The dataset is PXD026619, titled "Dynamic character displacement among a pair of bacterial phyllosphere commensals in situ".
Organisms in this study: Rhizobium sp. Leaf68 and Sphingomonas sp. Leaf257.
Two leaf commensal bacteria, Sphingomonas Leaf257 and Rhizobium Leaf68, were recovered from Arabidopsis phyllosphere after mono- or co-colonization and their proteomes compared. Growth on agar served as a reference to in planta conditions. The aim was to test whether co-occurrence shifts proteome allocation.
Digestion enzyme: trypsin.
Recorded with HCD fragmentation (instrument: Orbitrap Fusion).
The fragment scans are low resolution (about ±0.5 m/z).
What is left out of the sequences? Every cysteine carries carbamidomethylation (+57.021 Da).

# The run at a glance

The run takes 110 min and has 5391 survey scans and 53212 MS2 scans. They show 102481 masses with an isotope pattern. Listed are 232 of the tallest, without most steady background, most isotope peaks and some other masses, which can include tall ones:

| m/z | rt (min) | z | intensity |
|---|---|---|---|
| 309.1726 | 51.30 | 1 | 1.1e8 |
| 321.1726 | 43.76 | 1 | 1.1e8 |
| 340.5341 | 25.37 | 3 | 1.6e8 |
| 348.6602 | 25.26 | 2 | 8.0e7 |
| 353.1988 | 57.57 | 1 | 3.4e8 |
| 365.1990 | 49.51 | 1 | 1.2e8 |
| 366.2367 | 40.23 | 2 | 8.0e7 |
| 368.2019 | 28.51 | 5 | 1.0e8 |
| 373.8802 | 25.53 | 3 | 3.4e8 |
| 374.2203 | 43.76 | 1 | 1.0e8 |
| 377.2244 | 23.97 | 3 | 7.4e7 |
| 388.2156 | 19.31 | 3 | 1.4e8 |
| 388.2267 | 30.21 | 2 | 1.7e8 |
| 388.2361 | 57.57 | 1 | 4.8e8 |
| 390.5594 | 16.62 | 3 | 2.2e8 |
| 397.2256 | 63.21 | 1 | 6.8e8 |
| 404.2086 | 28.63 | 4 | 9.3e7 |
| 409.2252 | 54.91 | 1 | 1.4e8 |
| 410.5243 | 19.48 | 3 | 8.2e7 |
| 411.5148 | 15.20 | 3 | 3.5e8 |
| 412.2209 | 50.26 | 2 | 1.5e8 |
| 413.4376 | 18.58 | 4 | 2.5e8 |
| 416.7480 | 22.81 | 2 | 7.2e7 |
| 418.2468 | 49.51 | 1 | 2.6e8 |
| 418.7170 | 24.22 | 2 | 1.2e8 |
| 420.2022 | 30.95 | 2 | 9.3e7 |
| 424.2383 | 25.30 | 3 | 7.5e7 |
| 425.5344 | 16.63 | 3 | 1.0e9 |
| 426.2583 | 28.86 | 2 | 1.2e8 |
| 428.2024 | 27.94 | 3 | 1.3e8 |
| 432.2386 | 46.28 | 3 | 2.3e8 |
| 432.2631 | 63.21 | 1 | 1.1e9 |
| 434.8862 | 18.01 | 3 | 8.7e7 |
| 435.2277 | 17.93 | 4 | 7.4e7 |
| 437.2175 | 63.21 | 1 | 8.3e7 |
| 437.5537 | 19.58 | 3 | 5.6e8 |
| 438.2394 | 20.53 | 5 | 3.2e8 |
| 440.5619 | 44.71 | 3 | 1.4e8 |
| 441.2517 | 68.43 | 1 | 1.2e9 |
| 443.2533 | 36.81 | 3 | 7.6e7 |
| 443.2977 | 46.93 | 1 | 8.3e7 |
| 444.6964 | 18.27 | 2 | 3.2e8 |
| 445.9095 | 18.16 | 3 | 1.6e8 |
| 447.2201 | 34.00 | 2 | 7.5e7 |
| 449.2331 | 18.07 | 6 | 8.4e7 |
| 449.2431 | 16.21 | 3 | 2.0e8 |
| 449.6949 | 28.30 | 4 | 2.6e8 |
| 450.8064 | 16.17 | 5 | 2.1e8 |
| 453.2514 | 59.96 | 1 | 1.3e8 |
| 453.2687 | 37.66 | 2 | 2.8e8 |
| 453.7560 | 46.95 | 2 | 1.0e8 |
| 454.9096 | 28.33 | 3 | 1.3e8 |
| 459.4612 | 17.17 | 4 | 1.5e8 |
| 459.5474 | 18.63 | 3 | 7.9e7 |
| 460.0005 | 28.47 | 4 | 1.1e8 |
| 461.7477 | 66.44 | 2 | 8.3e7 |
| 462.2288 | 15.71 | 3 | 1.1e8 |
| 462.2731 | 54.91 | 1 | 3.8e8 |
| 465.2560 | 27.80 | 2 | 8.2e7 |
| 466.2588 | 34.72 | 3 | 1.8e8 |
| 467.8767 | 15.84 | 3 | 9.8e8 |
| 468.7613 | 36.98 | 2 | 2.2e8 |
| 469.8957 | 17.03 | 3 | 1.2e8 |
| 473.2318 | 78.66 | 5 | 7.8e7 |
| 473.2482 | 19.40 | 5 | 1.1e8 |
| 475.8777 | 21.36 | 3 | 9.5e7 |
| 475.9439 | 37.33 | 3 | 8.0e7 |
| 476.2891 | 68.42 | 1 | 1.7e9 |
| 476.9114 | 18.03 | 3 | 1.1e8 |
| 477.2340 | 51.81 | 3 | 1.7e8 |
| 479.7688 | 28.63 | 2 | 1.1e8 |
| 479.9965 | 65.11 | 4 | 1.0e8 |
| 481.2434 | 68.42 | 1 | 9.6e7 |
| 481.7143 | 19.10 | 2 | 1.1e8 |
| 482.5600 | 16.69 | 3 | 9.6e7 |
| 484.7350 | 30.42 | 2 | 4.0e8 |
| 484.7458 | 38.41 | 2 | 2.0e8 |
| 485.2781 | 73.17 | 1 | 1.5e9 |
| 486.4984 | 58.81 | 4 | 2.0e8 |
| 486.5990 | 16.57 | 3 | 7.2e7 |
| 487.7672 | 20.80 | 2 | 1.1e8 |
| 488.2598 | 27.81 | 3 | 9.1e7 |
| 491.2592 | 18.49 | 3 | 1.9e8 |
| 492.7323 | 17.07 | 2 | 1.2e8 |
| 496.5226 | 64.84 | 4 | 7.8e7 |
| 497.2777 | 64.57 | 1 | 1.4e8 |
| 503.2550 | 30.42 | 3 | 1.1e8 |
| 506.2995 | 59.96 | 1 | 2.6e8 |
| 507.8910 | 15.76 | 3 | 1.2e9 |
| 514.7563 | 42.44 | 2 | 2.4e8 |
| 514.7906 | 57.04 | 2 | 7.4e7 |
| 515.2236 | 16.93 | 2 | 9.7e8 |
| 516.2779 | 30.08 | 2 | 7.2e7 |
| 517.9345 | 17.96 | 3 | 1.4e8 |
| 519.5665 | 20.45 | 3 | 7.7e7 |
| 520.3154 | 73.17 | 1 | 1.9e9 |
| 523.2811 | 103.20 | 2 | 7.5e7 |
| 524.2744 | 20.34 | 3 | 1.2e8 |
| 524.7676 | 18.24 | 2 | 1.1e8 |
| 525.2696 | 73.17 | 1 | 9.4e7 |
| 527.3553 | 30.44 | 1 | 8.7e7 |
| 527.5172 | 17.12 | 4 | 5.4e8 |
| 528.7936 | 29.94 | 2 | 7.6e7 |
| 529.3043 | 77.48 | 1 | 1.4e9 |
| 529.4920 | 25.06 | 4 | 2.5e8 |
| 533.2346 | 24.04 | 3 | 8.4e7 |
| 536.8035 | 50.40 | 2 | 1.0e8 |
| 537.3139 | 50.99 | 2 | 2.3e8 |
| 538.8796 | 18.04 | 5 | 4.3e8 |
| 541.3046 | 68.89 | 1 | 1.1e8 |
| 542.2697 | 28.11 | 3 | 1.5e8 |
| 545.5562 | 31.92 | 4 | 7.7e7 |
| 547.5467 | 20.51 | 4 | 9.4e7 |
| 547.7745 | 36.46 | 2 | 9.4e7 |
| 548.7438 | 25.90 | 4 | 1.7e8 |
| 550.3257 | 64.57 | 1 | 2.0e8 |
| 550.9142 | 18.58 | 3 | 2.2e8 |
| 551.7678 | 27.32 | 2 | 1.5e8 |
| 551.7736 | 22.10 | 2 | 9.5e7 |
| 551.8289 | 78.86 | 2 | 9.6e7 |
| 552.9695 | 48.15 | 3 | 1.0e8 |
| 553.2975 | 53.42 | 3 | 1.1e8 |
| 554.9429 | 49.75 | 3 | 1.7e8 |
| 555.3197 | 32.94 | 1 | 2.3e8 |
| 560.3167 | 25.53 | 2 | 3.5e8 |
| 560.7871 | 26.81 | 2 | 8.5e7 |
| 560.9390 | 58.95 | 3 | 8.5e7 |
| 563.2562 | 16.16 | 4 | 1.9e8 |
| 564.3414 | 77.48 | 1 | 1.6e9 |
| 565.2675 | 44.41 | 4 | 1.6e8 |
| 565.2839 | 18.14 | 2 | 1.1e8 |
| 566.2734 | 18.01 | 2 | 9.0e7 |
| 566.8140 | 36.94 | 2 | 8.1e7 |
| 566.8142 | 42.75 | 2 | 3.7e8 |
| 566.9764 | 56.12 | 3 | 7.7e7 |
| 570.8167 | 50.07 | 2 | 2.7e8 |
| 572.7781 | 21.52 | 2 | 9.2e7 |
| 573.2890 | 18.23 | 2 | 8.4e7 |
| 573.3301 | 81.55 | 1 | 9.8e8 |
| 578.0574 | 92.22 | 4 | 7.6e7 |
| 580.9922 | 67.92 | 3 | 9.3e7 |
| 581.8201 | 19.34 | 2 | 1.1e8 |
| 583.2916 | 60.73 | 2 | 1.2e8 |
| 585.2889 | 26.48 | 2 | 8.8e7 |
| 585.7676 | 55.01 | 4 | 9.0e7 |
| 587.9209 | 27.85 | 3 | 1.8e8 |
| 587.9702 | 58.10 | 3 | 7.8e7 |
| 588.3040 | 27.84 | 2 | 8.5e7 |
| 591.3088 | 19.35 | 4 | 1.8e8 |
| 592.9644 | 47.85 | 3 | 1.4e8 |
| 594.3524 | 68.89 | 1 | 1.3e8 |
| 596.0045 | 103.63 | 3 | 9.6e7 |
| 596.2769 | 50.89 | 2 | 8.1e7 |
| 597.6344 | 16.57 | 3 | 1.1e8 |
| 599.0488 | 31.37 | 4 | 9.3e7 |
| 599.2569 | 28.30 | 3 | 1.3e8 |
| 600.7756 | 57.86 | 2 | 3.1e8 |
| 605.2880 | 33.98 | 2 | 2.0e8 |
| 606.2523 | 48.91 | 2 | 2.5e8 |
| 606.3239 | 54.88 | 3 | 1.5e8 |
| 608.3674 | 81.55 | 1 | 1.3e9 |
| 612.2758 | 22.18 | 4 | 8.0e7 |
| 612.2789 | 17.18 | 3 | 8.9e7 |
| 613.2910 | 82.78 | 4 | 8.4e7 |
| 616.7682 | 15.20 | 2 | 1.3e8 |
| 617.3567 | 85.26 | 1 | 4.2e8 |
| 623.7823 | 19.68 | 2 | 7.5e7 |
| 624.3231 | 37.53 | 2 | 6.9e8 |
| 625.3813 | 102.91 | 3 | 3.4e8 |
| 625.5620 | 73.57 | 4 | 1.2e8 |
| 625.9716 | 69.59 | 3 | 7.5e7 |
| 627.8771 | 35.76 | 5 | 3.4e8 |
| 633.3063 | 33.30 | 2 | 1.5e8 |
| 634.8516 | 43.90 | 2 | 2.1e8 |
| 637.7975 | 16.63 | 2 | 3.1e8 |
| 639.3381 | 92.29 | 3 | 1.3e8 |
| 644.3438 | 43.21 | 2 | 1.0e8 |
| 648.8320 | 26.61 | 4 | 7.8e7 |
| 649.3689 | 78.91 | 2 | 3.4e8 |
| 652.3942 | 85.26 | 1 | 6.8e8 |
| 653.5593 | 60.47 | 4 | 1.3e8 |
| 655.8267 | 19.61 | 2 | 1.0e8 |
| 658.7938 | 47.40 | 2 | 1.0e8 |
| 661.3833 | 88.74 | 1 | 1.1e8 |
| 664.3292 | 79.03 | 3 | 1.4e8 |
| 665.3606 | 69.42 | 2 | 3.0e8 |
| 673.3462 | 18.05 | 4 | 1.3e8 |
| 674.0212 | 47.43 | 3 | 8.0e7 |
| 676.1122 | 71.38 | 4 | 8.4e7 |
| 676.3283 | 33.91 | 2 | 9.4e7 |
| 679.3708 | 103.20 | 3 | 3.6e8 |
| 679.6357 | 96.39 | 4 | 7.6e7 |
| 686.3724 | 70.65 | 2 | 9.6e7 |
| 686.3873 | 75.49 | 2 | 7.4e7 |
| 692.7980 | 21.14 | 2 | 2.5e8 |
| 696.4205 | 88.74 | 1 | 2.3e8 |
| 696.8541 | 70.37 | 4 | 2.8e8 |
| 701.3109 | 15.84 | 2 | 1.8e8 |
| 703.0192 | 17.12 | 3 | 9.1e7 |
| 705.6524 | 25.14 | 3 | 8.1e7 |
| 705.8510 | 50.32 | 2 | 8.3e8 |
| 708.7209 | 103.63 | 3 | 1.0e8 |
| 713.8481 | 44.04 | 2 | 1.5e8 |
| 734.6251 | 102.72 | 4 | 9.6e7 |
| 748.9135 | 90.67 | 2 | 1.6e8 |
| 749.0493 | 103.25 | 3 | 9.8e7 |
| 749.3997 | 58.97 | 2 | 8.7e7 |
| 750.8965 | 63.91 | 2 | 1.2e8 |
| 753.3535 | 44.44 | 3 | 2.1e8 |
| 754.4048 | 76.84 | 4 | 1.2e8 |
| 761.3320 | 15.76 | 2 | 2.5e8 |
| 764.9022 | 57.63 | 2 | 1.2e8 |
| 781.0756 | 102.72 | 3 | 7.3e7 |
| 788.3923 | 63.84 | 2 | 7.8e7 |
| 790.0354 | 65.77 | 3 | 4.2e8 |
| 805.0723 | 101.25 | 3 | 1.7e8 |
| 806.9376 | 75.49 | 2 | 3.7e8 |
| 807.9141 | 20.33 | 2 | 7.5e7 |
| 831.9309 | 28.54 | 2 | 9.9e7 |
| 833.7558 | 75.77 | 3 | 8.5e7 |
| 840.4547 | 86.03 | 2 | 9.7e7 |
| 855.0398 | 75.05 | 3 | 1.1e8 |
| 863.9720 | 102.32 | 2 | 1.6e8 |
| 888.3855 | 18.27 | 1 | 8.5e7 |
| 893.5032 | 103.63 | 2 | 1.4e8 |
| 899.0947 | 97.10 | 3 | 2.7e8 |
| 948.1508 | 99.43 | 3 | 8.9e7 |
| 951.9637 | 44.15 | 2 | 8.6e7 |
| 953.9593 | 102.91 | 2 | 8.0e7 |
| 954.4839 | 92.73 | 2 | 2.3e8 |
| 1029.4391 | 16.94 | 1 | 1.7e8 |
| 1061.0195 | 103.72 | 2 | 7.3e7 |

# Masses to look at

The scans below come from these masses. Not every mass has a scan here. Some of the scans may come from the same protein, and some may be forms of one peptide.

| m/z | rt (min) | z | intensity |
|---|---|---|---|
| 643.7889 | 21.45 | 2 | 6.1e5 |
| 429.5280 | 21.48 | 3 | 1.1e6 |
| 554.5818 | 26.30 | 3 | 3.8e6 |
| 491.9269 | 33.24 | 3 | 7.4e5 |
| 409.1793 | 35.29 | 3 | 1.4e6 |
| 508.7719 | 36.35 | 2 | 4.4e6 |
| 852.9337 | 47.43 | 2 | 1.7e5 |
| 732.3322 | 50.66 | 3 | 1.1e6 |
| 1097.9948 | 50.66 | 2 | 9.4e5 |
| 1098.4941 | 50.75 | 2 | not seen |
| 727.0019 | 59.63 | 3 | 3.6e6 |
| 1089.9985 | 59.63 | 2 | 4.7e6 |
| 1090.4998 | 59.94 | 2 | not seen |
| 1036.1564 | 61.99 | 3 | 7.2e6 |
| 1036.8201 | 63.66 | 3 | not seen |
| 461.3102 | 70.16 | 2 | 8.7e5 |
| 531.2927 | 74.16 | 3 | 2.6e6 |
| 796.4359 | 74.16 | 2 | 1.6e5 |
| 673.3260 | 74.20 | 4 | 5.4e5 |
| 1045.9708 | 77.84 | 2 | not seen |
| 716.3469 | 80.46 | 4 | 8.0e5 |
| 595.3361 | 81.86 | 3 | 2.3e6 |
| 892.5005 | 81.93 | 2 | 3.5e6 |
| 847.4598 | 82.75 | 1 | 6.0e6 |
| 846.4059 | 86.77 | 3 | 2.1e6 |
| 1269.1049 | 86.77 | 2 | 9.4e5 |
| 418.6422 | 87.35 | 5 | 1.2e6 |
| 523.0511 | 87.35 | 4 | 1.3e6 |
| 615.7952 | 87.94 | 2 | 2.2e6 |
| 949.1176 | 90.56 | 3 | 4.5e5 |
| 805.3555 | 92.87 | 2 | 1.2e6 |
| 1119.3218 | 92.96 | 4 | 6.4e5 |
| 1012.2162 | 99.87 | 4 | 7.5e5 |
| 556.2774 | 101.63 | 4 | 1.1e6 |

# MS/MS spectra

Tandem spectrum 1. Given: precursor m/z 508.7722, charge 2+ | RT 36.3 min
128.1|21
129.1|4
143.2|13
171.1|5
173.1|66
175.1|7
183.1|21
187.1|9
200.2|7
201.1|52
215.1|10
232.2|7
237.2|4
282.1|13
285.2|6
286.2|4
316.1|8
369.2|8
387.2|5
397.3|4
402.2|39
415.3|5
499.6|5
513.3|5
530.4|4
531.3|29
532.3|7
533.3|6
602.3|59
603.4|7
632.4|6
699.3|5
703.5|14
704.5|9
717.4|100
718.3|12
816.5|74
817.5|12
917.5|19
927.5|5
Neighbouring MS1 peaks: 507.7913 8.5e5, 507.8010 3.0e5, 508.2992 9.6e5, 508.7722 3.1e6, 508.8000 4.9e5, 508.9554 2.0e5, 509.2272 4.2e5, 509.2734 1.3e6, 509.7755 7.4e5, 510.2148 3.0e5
Ranking:
- VTVDAEGLGR, 99%
Interpreted peaks: {"y7": 717.4, "y8": 816.5, "a2": 173.1, "y6": 602.3, "b2": 201.1, "y4": 402.2, "y5": 531.3, "b2-18": 183.1, "y9": 917.5, "b3-18": 282.1, "y7 13C": 718.3, "y8 13C": 817.5, "y2-17": 215.1, "y2": 232.2, "y6 13C": 603.4, "y1": 175.1, "y5 13C": 532.3, "a4": 387.2, "y7-18": 699.3, "y5-18": 513.3, "b4": 415.3, "b4-18": 397.3}

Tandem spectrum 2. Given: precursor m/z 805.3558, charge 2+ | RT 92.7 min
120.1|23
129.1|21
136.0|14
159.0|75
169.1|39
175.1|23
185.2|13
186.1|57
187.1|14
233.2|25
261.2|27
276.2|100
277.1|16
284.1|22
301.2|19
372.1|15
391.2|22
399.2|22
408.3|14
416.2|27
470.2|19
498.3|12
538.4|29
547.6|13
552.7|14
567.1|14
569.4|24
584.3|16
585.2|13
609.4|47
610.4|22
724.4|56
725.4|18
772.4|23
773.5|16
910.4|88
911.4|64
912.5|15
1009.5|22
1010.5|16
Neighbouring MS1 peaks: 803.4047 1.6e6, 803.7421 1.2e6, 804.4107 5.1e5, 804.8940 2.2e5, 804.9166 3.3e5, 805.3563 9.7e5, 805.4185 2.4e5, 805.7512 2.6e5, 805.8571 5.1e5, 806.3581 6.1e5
Ranking:
- GQWNDVWDAFDTR, 99%
Interpreted peaks: {"y2": 276.2, "y7": 910.4, "immonium W": 159.0, "y7 13C": 911.4, "b2": 186.1, "y6": 724.4, "y5": 609.4, "b2-17": 169.1, "y4": 538.4, "y1": 175.1, "immonium F": 120.1, "y3": 391.2, "y8": 1009.5, "y5 13C": 610.4, "y6 13C": 725.4, "b5-17": 584.3, "y8 13C": 1010.5, "b3": 372.1}

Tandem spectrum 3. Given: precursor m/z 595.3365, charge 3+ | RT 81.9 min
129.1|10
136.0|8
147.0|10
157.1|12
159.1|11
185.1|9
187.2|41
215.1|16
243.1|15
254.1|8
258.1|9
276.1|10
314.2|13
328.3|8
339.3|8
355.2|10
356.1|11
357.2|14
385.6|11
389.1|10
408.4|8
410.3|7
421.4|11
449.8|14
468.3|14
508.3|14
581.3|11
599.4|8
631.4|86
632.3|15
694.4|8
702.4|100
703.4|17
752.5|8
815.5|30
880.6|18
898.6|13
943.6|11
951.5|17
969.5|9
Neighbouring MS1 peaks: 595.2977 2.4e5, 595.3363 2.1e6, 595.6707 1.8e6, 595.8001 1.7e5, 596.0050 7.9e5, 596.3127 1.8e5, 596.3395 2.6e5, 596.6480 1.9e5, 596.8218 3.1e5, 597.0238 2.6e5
Ranking:
- TLGTILGGGAGALAGNAIEK, 99%
Interpreted peaks: {"y7": 702.4, "y6": 631.4, "a2": 187.2, "y8": 815.5, "b12-18": 951.5, "y7 13C": 703.4, "b2": 215.1, "y6 13C": 632.3, "b11^2": 449.8, "b5-18": 468.3, "b11": 898.6, "y10": 943.6, "b10^2": 421.4, "b6-18": 581.3, "b4-18": 355.2, "y3": 389.1, "y1": 147.0, "y1-18": 129.1, "y2": 276.1, "b12": 969.5, "y2-18": 258.1, "b9-18": 752.5, "y8^2": 408.4, "b6": 599.4, "b3-18": 254.1}

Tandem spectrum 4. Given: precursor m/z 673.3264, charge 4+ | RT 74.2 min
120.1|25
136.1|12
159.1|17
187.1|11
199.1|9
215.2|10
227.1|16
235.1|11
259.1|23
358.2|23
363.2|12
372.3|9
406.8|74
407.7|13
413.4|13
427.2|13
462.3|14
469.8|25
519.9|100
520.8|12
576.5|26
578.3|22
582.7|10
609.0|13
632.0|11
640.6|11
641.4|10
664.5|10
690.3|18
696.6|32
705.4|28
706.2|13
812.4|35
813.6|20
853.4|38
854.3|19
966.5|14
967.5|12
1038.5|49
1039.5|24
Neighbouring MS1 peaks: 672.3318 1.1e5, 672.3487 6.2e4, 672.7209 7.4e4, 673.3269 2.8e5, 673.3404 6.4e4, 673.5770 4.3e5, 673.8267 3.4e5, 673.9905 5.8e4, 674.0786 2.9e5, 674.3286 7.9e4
Ranking:
- FVDRGDYIESVEEIPEPHAFNAR, 90%
Interpreted peaks: {"y9^2": 519.9, "y7^2": 406.8, "y9": 1038.5, "b7": 853.4, "y7": 812.4, "y12^2": 705.4, "y10^2": 576.5, "immonium F": 120.1, "y9 13C": 1039.5, "y6^2": 358.2, "y5": 578.3, "y7 13C": 813.6, "b7 13C": 854.3, "b6": 690.3, "b8": 966.5, "b7^2": 427.2, "immonium Y": 136.1, "y11-18^2": 632.0}

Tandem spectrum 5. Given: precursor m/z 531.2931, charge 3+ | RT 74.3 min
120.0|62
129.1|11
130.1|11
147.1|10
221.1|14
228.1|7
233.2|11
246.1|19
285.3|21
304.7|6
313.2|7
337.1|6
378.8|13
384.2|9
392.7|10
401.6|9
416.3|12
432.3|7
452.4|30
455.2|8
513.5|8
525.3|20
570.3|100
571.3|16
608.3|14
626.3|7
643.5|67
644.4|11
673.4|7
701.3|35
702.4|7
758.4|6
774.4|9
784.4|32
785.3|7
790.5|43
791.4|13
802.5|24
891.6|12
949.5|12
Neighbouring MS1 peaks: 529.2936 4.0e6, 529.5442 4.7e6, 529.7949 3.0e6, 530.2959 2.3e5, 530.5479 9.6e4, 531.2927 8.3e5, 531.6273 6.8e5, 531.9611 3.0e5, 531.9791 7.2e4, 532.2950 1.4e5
Ranking:
- LRGGADMTFINGIVK, 99%
Interpreted peaks: {"b6": 570.3, "y6": 643.5, "immonium F": 120.0, "y7": 790.5, "b7": 701.3, "b8-18": 784.4, "b8": 802.5, "prec-18^3": 525.3, "y2": 246.1, "b6 13C": 571.3, "b12-18^2": 608.3, "y7 13C": 791.4, "b9": 949.5, "y8": 891.6, "y4": 416.3, "y1-18": 129.1, "y6 13C": 644.4, "y1": 147.1, "b8-18^2": 392.7, "b4": 384.2, "b8^2": 401.6, "b5": 455.2, "y5-17": 513.5, "y6-17": 626.3, "b7 13C": 702.4, "b8-18 13C": 785.3}

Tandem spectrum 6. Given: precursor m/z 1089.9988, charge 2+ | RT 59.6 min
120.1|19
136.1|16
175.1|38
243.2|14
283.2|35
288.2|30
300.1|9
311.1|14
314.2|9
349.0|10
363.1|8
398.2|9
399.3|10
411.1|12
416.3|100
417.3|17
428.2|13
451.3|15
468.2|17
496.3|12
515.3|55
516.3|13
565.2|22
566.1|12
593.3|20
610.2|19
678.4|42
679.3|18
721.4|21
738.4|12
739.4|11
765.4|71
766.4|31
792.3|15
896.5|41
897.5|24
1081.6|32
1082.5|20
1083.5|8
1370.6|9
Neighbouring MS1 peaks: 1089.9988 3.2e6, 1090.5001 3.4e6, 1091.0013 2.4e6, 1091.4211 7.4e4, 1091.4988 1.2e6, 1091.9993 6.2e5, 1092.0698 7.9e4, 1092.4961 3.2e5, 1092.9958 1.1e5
Ranking:
- FYGGANQADSSGQMSYVQIR, 99%
Interpreted peaks: {"y3": 416.3, "y6": 765.4, "y4": 515.3, "y5": 678.4, "y7": 896.5, "y1": 175.1, "a2": 283.2, "y9": 1081.6, "y6 13C": 766.4, "y2": 288.2, "y7 13C": 897.5, "b7-17 or y13^2": 721.4, "b6-17": 593.3, "y9 13C": 1082.5, "b6": 610.2, "y5 13C": 679.3, "a5": 468.2, "y3 13C": 417.3, "immonium Y": 136.1, "b8-17": 792.3, "b2": 311.1, "y4 13C": 516.3, "b5": 496.3, "b7": 738.4, "y3-17": 399.3, "y12": 1370.6, "y3-18": 398.2}

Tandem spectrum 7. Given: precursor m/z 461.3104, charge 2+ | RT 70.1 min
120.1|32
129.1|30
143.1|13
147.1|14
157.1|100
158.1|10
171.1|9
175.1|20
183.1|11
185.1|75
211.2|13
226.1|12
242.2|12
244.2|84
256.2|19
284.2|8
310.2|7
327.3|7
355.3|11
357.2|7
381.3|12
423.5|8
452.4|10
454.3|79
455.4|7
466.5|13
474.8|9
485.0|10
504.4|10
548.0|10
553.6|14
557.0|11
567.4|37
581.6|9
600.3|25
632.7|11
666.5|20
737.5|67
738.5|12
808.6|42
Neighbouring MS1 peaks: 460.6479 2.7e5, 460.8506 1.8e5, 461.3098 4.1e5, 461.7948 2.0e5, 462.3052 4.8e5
Ranking:
- IAAVLPLPK, 99%
Interpreted peaks: {"a2": 157.1, "y2": 244.2, "y4": 454.3, "b2": 185.1, "y7": 737.5, "y8": 808.6, "y5": 567.4, "y1-18": 129.1, "y6": 666.5, "b3": 256.2, "y1": 147.1, "y2-18": 226.1, "y7 13C": 738.5, "b4": 355.3, "prec-18^2": 452.4, "y5^2": 284.2, "y4 13C": 455.4, "a4": 327.3, "y3": 357.2}

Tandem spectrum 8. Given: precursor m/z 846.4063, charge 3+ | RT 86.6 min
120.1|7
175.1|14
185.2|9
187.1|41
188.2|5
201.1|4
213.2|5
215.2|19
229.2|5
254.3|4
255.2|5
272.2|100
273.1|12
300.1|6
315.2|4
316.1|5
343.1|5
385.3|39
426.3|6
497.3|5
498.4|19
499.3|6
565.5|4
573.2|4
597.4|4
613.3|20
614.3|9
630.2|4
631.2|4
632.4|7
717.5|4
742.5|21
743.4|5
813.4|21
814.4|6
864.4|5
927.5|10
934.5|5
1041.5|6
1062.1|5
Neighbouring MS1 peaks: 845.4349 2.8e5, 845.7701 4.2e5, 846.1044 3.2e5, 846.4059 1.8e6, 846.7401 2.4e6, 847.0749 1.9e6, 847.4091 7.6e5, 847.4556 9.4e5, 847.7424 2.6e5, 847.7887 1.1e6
Ranking:
- TLGATADSFSTEIDSNNAEDLLPR, 99%
Interpreted peaks: {"y2 or b3": 272.2, "a2": 187.1, "y3": 385.3, "y6": 742.5, "y7": 813.4, "y5": 613.3, "b2": 215.2, "y4": 498.4, "y1": 175.1, "y8": 927.5, "y5 13C": 614.3, "immonium F": 120.1, "y4 13C": 499.3, "y7 13C": 814.4, "b5-18": 426.3, "y9": 1041.5, "b9": 864.4, "b6-18": 497.3, "b4": 343.1, "b7": 630.2, "b8": 717.5, "a4": 315.2}

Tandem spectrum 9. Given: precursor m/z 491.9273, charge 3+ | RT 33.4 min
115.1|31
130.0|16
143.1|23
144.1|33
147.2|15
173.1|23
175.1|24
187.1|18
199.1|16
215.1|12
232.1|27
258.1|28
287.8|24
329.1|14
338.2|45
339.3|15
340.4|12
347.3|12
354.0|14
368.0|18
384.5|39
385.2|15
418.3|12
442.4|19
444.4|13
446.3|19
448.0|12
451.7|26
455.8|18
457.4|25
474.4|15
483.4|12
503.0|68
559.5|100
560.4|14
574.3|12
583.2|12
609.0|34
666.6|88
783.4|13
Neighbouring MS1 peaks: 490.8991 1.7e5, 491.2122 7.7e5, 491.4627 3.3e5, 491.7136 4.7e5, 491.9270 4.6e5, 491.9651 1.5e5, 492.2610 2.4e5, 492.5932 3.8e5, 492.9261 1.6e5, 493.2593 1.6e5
Ranking:
- AADVILTTDRGEGR, 99%
Interpreted peaks: {"y10^2": 559.5, "y12^2": 666.6, "y9^2": 503.0, "b8-18^2": 384.5, "y11^2": 609.0, "a2": 115.1, "b3": 258.1, "y2": 232.1, "y5^2": 287.8, "y1": 175.1, "b2": 143.1, "y8^2": 446.3, "y2-17": 215.1, "y4": 418.3, "y5": 574.3, "b6": 583.2}

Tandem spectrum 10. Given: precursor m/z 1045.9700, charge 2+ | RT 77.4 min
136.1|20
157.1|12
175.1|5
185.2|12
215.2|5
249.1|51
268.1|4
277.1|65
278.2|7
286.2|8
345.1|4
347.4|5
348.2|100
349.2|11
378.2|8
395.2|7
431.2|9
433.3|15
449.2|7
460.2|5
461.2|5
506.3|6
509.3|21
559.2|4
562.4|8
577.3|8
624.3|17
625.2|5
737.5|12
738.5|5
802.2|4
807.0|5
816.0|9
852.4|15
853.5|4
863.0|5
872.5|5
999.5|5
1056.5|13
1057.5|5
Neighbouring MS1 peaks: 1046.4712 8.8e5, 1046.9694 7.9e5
Ranking:
- YIAITGADDDGFDIDNGYR, 99%
Interpreted peaks: {"b3": 348.2, "b2": 277.1, "a2": 249.1, "y4": 509.3, "y5": 624.3, "y7": 852.4, "a4": 433.3, "y9": 1056.5, "y6": 737.5, "y1-18": 157.1, "y15^2": 816.0, "y10-18^2": 577.3, "b5": 562.4, "y3-17": 378.2, "y3": 395.2, "b4": 461.2, "y1": 175.1, "y6 13C": 738.5, "y5 13C": 625.2, "y8": 999.5, "y16^2": 872.5, "y9 13C": 1057.5, "y7 13C": 853.5}

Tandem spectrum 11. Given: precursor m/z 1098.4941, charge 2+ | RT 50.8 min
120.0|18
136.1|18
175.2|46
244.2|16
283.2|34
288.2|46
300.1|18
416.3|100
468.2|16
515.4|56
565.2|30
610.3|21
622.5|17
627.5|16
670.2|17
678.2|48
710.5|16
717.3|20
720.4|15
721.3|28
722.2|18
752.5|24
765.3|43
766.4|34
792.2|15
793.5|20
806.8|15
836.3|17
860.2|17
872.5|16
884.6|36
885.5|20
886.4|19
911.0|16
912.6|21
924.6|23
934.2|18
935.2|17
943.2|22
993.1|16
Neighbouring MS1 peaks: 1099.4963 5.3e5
Ranking:
- FYGGANQADSSGQM[+15.9949]SYVQIR as its M+1 isotope, 95%
Interpreted peaks: {"y3": 416.3, "y4": 515.4, "y5": 678.2, "y1": 175.2, "y2": 288.2, "y6": 765.3, "a2": 283.2, "b7-17": 721.3, "b9": 924.6, "y18^2": 943.2, "y7": 912.6, "b6": 610.3, "y14^2": 793.5, "immonium Y": 136.1, "a7": 710.5, "y11-18^2": 627.5, "a5": 468.2, "b7-18": 720.4, "b8-17": 792.2}

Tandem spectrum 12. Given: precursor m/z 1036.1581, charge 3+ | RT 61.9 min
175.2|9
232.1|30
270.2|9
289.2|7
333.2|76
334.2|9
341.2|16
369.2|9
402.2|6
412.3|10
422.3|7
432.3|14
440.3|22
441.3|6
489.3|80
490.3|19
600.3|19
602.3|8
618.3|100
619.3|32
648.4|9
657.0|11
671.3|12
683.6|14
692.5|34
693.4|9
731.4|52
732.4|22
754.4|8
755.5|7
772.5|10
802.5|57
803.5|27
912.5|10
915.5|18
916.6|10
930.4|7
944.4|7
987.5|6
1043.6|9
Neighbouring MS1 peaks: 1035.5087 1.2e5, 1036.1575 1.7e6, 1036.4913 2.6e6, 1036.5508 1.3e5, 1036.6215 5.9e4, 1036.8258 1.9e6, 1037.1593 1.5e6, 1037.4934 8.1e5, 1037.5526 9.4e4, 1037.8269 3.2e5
Ranking:
- APTAVCATGTGPNNAGGTSTTCQQAIEGVTGR as its M+1 isotope, 85%
Interpreted peaks: {"y6": 618.3, "y5": 489.3, "y3": 333.2, "y8": 802.5, "y7": 731.4, "b15^2": 692.5, "y6 13C": 619.3, "y2": 232.1, "y8 13C": 803.5, "b5": 440.3, "y7 13C": 732.4, "y5 13C": 490.3, "b6": 600.3, "b4": 341.2, "y4": 432.3, "b7": 671.3, "b14^2": 657.0, "b10-18 or y9-18": 912.5, "b8": 772.5, "a5": 412.3, "y1": 175.2, "b3": 270.2, "b8-18 or y14^2": 754.4, "b5-18": 422.3, "b21^2": 944.4, "y8^2": 402.2, "b11": 987.5, "b5 13C": 441.3}

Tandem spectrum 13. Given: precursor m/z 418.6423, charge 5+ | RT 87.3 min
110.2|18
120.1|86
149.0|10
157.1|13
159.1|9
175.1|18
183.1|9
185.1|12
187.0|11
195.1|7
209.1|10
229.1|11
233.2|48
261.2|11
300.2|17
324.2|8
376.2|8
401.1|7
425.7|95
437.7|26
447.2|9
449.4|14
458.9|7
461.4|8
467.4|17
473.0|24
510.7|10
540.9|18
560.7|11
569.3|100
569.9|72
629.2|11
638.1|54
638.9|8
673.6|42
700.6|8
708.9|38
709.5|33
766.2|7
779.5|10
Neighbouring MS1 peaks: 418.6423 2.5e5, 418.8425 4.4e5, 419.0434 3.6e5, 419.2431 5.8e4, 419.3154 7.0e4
Ranking:
- LFLDALAAHGFHARPLLAR, 99%
Interpreted peaks: {"y5 or y10^2": 569.3, "y11^3": 425.7, "immonium F": 120.1, "y11^2": 638.1, "a2": 233.2, "y12^2": 673.6, "y13^2": 708.9, "y1": 175.1, "y9^2": 540.9, "immonium H": 110.2, "y12^3": 449.4, "y1-18": 157.1, "y2-17": 229.1, "b2": 261.2, "y7-17": 779.5}

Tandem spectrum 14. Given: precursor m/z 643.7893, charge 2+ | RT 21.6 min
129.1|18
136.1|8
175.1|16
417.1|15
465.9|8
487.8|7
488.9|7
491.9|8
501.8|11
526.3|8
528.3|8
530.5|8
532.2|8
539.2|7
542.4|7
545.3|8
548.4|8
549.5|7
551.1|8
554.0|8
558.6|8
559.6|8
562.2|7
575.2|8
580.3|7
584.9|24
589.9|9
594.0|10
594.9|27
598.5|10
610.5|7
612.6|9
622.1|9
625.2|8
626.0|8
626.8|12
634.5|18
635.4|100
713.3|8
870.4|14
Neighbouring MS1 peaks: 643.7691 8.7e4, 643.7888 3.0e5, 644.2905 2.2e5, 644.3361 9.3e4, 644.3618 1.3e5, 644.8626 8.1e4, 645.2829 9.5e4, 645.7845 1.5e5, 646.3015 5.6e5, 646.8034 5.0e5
Ranking:
- RGGYCFEQNR, 90%
Interpreted peaks: {"prec-18^2": 634.5, "a1": 129.1, "y1": 175.1, "y3 or b4-17": 417.1, "b7": 870.4, "b5": 594.0, "immonium Y": 136.1}

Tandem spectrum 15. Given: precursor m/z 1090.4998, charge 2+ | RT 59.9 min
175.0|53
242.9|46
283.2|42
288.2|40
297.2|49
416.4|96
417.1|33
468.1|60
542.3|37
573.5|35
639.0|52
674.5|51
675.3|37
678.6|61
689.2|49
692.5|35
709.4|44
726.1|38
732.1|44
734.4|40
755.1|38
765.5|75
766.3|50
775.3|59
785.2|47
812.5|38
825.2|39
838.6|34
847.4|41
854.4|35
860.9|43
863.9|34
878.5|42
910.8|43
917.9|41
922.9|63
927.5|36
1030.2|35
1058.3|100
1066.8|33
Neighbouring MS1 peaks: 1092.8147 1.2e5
Ranking:
- FYGGANQADSSGQMSYVQIR as its M+1 isotope, 80%
Interpreted peaks: {"y3": 416.4, "y6": 765.5, "y5": 678.6, "y1": 175.0, "a2": 283.2, "y2": 288.2}

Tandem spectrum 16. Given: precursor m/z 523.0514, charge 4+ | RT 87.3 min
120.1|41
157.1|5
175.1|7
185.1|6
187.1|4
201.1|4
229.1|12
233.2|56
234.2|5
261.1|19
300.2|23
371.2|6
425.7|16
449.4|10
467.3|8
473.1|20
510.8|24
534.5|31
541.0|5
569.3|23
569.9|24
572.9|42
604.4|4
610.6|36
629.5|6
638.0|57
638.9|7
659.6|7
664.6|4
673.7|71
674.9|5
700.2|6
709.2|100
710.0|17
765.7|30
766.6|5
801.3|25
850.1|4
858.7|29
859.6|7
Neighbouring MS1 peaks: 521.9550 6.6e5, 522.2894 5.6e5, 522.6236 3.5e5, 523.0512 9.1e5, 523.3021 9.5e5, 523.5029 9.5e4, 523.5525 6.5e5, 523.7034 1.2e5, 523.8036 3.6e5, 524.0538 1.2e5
Same neutral mass as scan 13, at another charge and at about the same time. Recurring here: scan 13's b2, y1, y9^2, y11^2, y11^3, y12^2, y12^3 and y13^2.
Ranking:
- LFLDALAAHGFHARPLLAR, 99%
Interpreted peaks: {"y13^2": 709.2, "y12^2": 673.7, "y11^2": 638.0, "a2": 233.2, "y16^3": 572.9, "immonium F": 120.1, "y17^3": 610.6, "y15^3": 534.5, "y14^2": 765.7, "y16^2": 858.7, "y15^2": 801.3, "y14^3": 510.8, "y5 or y10^2": 569.3, "y13^3": 473.1, "b2": 261.1, "y11^3": 425.7, "y2-17": 229.1, "y12^3": 449.4, "y18^3": 659.6, "y1": 175.1, "y1-18": 157.1, "y9^2": 541.0}

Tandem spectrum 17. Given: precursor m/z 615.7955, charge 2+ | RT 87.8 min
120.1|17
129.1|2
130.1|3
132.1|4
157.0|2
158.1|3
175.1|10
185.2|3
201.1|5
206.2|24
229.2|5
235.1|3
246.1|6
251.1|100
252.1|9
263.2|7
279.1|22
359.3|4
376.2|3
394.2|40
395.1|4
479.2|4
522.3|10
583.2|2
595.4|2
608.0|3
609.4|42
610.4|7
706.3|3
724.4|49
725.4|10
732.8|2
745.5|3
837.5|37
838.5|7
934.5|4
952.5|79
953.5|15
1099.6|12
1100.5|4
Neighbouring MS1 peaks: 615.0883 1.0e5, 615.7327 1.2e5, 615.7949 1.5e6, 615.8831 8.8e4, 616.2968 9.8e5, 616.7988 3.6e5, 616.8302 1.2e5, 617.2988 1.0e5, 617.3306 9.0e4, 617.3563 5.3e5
Ranking:
- MFDLDSYLAR, 99%
Interpreted peaks: {"a2": 251.1, "y8": 952.5, "y6": 724.4, "y5": 609.4, "b3": 394.2, "y7": 837.5, "b2": 279.1, "immonium F": 120.1, "y8 13C": 953.5, "y9": 1099.6, "y1": 175.1, "y6 13C": 725.4, "y4": 522.3, "y7 13C": 838.5, "y5 13C": 610.4, "y2": 246.1, "y2-17": 229.2, "y3": 359.3, "y9 13C": 1100.5, "y8-18": 934.5, "b3 13C": 395.1, "a4": 479.2, "y6-18": 706.3, "b3-18": 376.2, "y1-17": 158.1}

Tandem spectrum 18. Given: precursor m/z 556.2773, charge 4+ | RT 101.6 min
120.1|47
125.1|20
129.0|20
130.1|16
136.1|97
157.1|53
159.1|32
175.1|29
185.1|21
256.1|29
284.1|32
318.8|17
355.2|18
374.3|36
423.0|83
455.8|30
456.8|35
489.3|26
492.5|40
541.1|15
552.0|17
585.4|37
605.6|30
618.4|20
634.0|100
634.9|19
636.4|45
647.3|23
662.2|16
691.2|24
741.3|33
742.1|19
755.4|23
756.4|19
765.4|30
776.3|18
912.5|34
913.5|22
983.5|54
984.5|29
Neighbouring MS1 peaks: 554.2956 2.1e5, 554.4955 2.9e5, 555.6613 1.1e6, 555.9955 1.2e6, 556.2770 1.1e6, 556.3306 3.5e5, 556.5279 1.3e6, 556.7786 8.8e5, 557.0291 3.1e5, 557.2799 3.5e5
Ranking:
- QYKPFEYPWAFEFWKR, 99%
Interpreted peaks: {"y9^2": 634.0, "immonium Y": 136.1, "y9^3": 423.0, "y7": 983.5, "y1-18": 157.1, "immonium F": 120.1, "y4": 636.4, "y7^2": 492.5, "y8^2": 585.4, "y6^2": 456.8, "y6": 912.5, "immonium W": 159.1, "y5": 765.4, "y1": 175.1, "y7 13C": 984.5, "y3": 489.3, "y6 13C": 913.5, "y4-18": 618.4, "b6-17": 776.3, "prec-18^4": 552.0, "y4^2": 318.8}

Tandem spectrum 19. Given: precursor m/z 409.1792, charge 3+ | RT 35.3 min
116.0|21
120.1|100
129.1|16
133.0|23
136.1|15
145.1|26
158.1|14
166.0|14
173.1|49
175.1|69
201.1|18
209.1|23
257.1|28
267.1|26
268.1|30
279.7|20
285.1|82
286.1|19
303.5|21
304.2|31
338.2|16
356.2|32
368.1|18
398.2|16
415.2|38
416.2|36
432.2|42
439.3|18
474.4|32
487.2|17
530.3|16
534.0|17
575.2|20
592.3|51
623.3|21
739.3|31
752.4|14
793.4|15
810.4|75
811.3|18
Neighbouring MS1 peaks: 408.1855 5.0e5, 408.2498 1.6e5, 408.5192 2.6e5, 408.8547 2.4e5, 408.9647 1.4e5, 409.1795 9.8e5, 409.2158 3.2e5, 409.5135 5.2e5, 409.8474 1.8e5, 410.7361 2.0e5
Ranking:
- MFHAFCQER, 98%
Interpreted peaks: {"immonium F": 120.1, "y6": 810.4, "y1": 175.1, "y4": 592.3, "y3": 432.2, "y3-17": 415.2, "y7^2": 474.4, "y2": 304.2, "y5": 739.3, "y4-17": 575.2, "y6 13C": 811.3, "b4": 487.2, "y6-17": 793.4, "y1-17": 158.1}

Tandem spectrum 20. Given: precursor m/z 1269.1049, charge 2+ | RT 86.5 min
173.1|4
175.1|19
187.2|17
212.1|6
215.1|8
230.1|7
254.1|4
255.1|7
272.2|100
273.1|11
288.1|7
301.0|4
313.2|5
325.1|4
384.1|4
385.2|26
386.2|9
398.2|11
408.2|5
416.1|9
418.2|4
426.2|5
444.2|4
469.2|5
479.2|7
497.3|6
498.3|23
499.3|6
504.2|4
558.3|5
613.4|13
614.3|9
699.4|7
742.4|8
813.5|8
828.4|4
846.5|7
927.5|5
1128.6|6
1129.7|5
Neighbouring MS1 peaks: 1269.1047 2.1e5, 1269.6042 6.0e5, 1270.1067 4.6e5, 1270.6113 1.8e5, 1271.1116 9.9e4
The same neutral mass as scan 8, in a different charge state and at about the same time. Shared peaks include that scan's b2, y1, y3, y4, y5, y6, y7 and y8.
Ranking:
- TLGATADSFSTEIDSNNAEDLLPR, 90%
Interpreted peaks: {"y2 or b3": 272.2, "y3": 385.2, "y4": 498.3, "y1": 175.1, "a2": 187.2, "y5": 613.4, "y3 13C": 386.2, "a5": 416.1, "b2": 215.1, "y6": 742.4, "y7": 813.5, "b8-18": 699.4, "b9-18": 846.5, "y4 13C": 499.3, "y10": 1128.6, "b6-18": 497.3, "b5-18": 426.2, "y8": 927.5, "y10 13C": 1129.7, "y15-18^2": 828.4, "b5": 444.2, "b4-18": 325.1}

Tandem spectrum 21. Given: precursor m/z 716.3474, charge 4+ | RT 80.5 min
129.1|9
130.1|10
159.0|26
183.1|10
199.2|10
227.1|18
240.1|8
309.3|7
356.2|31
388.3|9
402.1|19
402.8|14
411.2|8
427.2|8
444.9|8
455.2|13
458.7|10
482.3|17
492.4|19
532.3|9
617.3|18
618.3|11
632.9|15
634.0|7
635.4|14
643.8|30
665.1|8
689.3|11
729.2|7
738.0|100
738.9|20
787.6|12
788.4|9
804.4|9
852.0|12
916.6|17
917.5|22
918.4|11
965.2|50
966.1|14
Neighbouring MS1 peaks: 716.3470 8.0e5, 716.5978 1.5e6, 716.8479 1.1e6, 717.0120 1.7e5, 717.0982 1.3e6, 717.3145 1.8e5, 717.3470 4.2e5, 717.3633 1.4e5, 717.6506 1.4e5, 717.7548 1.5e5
Ranking:
- QQQLHWLPEEVPLGEDCRDWAQK, 80%
- QQQIHWLPEEVPLGEDCRDWAQK, 20%
Leucine and isoleucine cannot be told apart here.
Interpreted peaks (top candidate): {"y12^2": 738.0, "y16^2": 965.2, "y16^3": 643.8, "immonium W": 159.0, "b7-17": 917.5, "y12^3": 492.4, "b5-18": 617.3, "y7^2": 482.3, "y15^2": 916.6, "y10^2": 632.9, "b5": 635.4, "y14^2": 852.0, "y13^2": 787.6, "y11^2": 689.3, "b7-17 13C": 918.4, "y1-17": 130.1, "y1-18 or b2^2": 129.1, "b6-17": 804.4, "y4": 532.3, "b2-17": 240.1, "b6^2": 411.2, "b5-18^2": 309.3}

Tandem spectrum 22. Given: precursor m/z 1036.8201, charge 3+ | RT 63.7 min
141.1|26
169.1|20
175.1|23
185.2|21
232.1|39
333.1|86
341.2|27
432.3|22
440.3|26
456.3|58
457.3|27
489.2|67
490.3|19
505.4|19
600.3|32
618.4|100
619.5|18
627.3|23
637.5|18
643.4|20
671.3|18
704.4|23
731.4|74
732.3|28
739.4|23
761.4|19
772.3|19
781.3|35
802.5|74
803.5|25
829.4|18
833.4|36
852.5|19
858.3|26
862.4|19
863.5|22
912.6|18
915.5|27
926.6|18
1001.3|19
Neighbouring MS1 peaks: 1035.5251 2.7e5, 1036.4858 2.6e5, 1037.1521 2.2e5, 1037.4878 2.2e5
Ranking:
- APTAVCATGTGPNNAGGTSTTCQQAIEGVTGR as its M+3 isotope, 98%
Interpreted peaks: {"y6": 618.4, "y3": 333.1, "y8": 802.5, "y7": 731.4, "y5": 489.2, "y2": 232.1, "y16^2": 833.4, "b6": 600.3, "y7 13C": 732.3, "b4": 341.2, "b5": 440.3, "a2": 141.1, "y8 13C": 803.5, "y1": 175.1, "y4": 432.3, "a7": 643.4, "b2": 169.1, "y17^2": 862.4, "b8": 772.3, "y5 13C": 490.3, "b7": 671.3, "b9": 829.4, "y6 13C": 619.5}

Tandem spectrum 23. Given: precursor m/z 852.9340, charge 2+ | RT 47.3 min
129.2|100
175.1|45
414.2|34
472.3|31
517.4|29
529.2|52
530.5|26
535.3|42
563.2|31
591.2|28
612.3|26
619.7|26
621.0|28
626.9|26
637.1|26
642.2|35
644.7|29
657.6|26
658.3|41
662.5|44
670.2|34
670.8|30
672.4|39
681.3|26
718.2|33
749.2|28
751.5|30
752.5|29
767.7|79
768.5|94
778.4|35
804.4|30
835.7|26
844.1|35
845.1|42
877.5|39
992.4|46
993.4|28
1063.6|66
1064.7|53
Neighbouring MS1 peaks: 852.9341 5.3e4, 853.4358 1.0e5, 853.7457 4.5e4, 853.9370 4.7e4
Ranking:
- AVKDDIADVCQTTIR, 99%
Interpreted peaks: {"y9": 1063.6, "y9 13C": 1064.7, "b5": 529.2, "y8": 992.4, "y1": 175.1, "y7": 877.5, "b6": 642.2, "prec-18^2": 844.1, "y6": 778.4, "b4": 414.2, "y8 13C": 993.4}

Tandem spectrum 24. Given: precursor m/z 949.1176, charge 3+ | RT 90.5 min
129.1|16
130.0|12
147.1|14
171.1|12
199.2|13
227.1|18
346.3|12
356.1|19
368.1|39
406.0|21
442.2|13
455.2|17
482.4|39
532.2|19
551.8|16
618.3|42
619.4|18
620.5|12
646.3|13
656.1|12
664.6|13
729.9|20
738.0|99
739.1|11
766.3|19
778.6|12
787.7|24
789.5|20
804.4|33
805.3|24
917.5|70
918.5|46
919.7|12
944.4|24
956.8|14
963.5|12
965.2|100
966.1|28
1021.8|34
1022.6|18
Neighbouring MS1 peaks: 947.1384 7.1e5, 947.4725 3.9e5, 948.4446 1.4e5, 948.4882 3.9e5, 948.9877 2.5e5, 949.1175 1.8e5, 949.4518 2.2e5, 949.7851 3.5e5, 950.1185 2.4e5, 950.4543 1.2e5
Ranking:
- [-17.0265]-QQQLHWLPEEVPLGEDCRDWAQK, 80%
- [-17.0265]-QQQIHWLPEEVPLGEDCRDWAQK, 20%
Leucine and isoleucine cannot be told apart here.
Interpreted peaks (top candidate): {"y16^2": 965.2, "y12^2": 738.0, "b7": 917.5, "b7 13C": 918.5, "b5": 618.3, "y7^2": 482.4, "b3": 368.1, "y17^2 or b17^2": 1021.8, "b6": 804.4, "y13^2": 787.7, "y4": 532.2, "b5 13C": 619.4, "y1-18": 129.1, "y1": 147.1, "y3": 346.3, "y13-18^2": 778.6, "y7": 963.5}

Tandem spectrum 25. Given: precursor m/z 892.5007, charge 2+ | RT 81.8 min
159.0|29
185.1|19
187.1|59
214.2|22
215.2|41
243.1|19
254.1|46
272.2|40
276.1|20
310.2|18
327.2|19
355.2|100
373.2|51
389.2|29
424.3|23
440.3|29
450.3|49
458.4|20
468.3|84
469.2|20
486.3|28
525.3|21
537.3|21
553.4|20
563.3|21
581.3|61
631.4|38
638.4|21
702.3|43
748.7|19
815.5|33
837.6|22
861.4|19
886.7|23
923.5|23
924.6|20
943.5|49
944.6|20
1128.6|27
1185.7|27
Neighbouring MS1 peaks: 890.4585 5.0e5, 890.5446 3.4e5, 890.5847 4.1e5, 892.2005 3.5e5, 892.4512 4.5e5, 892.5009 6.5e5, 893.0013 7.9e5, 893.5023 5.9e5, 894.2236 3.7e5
The same neutral mass as scan 3, in a different charge state and at about the same time. Recurring here: scan 3's b2, y2, y3, y6, y7, y8 and y10.
Ranking:
- TLGTILGGGAGALAGNAIEK, 99%
Interpreted peaks: {"b4-18": 355.2, "b5-18": 468.3, "a2": 187.1, "b4": 373.2, "y10": 943.5, "b3-18": 254.1, "y7": 702.3, "b2": 215.2, "b3": 272.2, "y6": 631.4, "y8": 815.5, "y3": 389.2, "b5": 486.3, "y14": 1185.7, "y13": 1128.6, "y9": 886.7, "b7-18": 638.4, "y2": 276.1, "y10 13C": 944.6, "b5-18 13C": 469.2}

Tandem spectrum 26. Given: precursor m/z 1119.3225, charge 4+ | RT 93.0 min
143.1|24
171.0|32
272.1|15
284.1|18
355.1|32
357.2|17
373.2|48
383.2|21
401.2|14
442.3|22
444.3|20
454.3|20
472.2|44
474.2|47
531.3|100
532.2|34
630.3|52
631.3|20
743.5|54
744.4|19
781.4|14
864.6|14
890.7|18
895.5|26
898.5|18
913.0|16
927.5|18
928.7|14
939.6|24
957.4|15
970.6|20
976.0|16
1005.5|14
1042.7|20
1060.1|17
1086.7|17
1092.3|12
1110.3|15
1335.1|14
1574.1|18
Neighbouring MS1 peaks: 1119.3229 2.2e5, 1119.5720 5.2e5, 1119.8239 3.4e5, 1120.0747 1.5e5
Ranking: none found

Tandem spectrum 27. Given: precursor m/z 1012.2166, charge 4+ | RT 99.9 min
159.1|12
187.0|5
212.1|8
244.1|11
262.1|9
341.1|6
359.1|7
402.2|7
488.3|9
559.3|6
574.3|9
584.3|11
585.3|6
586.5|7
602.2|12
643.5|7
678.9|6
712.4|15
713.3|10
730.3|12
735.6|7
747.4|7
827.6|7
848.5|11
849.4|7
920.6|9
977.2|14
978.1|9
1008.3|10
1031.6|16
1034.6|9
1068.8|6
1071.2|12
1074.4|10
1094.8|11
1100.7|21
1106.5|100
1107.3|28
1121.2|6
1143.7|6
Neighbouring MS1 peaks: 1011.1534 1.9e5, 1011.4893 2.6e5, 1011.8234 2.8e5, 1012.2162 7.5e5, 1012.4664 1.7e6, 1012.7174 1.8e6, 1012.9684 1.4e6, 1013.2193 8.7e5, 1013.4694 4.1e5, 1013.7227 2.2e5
Ranking:
- ATGEGWQPQYSFTTDHVWDADLALANHWTSTAPESR, 99%
Interpreted peaks: {"y29^3": 1106.5, "b7-18": 712.4, "immonium W": 159.1, "b7": 730.3, "b6": 602.2, "y19^2": 1071.2, "b6-18": 584.3, "y2-18": 244.1, "y8": 848.5, "y4": 488.3, "a6": 574.3, "y9": 1034.6, "y17^2": 920.6, "y2": 262.1, "b3-18": 212.1, "b4": 359.1, "y7": 747.4, "y10^2": 586.5, "y11^2": 643.5, "y15^2": 827.6, "y8 13C": 849.4, "y13^2": 735.6, "y12^2": 678.9, "y5": 559.3, "b4-18": 341.1, "b6-18 13C": 585.3}

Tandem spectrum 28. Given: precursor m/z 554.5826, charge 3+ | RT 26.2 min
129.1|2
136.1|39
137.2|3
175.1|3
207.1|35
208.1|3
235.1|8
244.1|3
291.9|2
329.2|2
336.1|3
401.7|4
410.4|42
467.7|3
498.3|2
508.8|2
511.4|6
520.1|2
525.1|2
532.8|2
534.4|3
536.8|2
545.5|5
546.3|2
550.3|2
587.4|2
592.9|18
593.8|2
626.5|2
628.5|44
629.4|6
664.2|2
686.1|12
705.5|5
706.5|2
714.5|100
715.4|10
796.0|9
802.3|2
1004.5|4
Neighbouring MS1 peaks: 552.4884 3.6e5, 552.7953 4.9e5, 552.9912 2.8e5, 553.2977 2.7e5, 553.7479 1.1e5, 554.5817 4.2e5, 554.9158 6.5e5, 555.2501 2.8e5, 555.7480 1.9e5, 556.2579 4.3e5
Ranking:
- AYGDAYSDGYNRGPR, 99%
Interpreted peaks: {"y13^2": 714.5, "y11^2": 628.5, "y7^2": 410.4, "immonium Y": 136.1, "a2": 207.1, "y10^2": 592.9, "y12^2": 686.1, "y14^2": 796.0, "b2": 235.1, "y9^2": 511.4, "y13-18^2": 705.5, "y9-17": 1004.5, "y1": 175.1, "y8^2": 467.7}

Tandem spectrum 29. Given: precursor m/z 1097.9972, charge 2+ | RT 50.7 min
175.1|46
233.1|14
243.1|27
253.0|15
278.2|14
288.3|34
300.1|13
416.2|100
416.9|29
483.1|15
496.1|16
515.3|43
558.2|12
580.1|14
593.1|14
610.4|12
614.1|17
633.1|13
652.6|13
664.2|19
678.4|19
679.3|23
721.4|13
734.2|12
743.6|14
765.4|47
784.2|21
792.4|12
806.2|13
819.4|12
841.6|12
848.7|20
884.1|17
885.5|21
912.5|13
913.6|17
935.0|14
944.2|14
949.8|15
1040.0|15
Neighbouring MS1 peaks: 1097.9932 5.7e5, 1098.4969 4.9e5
Against scan 6, the neutral mass is about 16.00 Da heavier. Recurring here: scan 6's b5, b6, y1, y2, y3, y4, y5 and y6. Shifted by that mass: scan 6's y7 to 912.5.
Ranking:
- FYGGANQADSSGQM[+15.9949]SYVQIR, 99%
Interpreted peaks: {"y3": 416.2, "y6": 765.4, "y1": 175.1, "y4": 515.3, "y2": 288.3, "y5": 678.4, "b5": 496.1, "b6-17 or y10^2": 593.1, "y7": 912.5, "b7-17": 721.4, "b6": 610.4, "b8-17": 792.4}

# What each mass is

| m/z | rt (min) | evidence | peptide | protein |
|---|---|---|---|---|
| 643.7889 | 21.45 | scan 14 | RGGYCFEQNR | Arylamine N-acetyltransferase (A0ABU5LSZ1) |
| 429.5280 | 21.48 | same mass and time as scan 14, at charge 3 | RGGYCFEQNR | Arylamine N-acetyltransferase (A0ABU5LSZ1) |
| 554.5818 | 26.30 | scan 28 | AYGDAYSDGYNRGPR | 17 kDa surface antigen (A0A147JCV2) |
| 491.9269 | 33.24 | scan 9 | AADVILTTDRGEGR | rcnA |
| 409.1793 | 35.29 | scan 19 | MFHAFCQER | Ribonucleoside-diphosphate reductase subunit beta (A0ABU5LM98) |
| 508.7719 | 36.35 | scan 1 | VTVDAEGLGR | Arylamine N-acetyltransferase (A0ABU5LSZ1) |
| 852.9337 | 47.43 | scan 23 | AVKDDIADVCQTTIR | Ribonucleoside-diphosphate reductase subunit beta (A0ABU5LM98) |
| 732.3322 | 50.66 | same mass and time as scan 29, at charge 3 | FYGGANQADSSGQM[+15.9949]SYVQIR | Lipoprotein (A0A7Y7QTR6) |
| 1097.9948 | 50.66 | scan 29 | FYGGANQADSSGQM[+15.9949]SYVQIR | Lipoprotein (A0A7Y7QTR6) |
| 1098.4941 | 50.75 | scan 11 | FYGGANQADSSGQM[+15.9949]SYVQIR as its M+1 isotope | Lipoprotein (A0A7Y7QTR6) |
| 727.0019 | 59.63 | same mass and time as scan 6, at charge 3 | FYGGANQADSSGQMSYVQIR | Lipoprotein (A0A7Y7QTR6) |
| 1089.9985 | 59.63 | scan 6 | FYGGANQADSSGQMSYVQIR | Lipoprotein (A0A7Y7QTR6) |
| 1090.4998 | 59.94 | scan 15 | FYGGANQADSSGQMSYVQIR as its M+1 isotope (uncertain) | Lipoprotein (A0A7Y7QTR6), if the peptide is right |
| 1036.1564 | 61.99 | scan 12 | APTAVCATGTGPNNAGGTSTTCQQAIEGVTGR as its M+1 isotope | Lipoprotein (A0A7Y7QTR6) |
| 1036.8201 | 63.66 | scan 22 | APTAVCATGTGPNNAGGTSTTCQQAIEGVTGR as its M+3 isotope | Lipoprotein (A0A7Y7QTR6) |
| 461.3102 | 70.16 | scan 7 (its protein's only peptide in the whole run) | IAAVLPLPK | mtgA (rests on one peptide) |
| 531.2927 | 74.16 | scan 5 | LRGGADMTFINGIVK | Lipoprotein (A0A7Y7QTR6) |
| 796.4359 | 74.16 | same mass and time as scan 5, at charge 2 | LRGGADMTFINGIVK | Lipoprotein (A0A7Y7QTR6) |
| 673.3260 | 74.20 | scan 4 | FVDRGDYIESVEEIPEPHAFNAR | rcnA |
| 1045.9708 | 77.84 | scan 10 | YIAITGADDDGFDIDNGYR | Lipoprotein (A0A7Y7QTR6) |
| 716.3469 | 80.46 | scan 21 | QQQLHWLPEEVPLGEDCRDWAQK (I or L uncertain) | Ribonucleoside-diphosphate reductase subunit beta (A0ABU5LM98) |
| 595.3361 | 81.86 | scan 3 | TLGTILGGGAGALAGNAIEK | 17 kDa surface antigen (A0A147JCV2) |
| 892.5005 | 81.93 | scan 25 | TLGTILGGGAGALAGNAIEK | 17 kDa surface antigen (A0A147JCV2) |
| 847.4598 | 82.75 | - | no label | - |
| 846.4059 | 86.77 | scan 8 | TLGATADSFSTEIDSNNAEDLLPR | Lipoprotein (A0A7Y7QTR6) |
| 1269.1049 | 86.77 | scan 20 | TLGATADSFSTEIDSNNAEDLLPR | Lipoprotein (A0A7Y7QTR6) |
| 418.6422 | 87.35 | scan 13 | LFLDALAAHGFHARPLLAR | Arylamine N-acetyltransferase (A0ABU5LSZ1) |
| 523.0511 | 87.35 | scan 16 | LFLDALAAHGFHARPLLAR | Arylamine N-acetyltransferase (A0ABU5LSZ1) |
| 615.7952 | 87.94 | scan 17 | MFDLDSYLAR | Arylamine N-acetyltransferase (A0ABU5LSZ1) |
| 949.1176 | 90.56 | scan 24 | [-17.0265]-QQQLHWLPEEVPLGEDCRDWAQK (I or L uncertain) | Ribonucleoside-diphosphate reductase subunit beta (A0ABU5LM98) |
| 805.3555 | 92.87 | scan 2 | GQWNDVWDAFDTR | Ribonucleoside-diphosphate reductase subunit beta (A0ABU5LM98) |
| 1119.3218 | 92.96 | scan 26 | no label | - |
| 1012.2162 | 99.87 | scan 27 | ATGEGWQPQYSFTTDHVWDADLALANHWTSTAPESR | Arylamine N-acetyltransferase (A0ABU5LSZ1) |
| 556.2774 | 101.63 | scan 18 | QYKPFEYPWAFEFWKR | Ribonucleoside-diphosphate reductase subunit beta (A0ABU5LM98) |

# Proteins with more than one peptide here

- Scans 1, 13, 14, 16, 17 and 27: 5 peptides of Arylamine N-acetyltransferase (N4G62_13615, A0ABU5LSZ1, Sphingomonas sanguinis). These scans cover residues 1-10, 17-26, 64-92 and 172-207 of its 272 residues.
- Scans 2, 18, 19, 21, 23 and 24: 5 peptides of Ribonucleoside-diphosphate reductase subunit beta (N4G62_02215, A0ABU5LM98, Sphingomonas sanguinis). These scans cover residues 9-47, 202-210, 216-230 and 311-323 of its 351 residues.
- Scans 3, 25 and 28: 2 peptides of 17 kDa surface antigen (HKX05_08495, A0A147JCV2, Sphingomonas sanguinis). These scans cover residues 36-50 and 103-122 of its 131 residues.
- Scans 4 and 9: 2 peptides of Nickel/cobalt efflux system (rcnA, A0A7Y7UU10, Sphingomonas sanguinis). These scans cover residues 166-179 and 185-207 of its 374 residues.
- Scans 5, 6, 8, 10, 11, 12, 20, 22 and 29: 5 peptides of Lipoprotein (HKX05_17225, A0A7Y7QTR6, Sphingomonas sanguinis). These scans cover residues 309-360, 410-428, 440-463 and 485-499 of its 548 residues. Scan 15 may belong here too.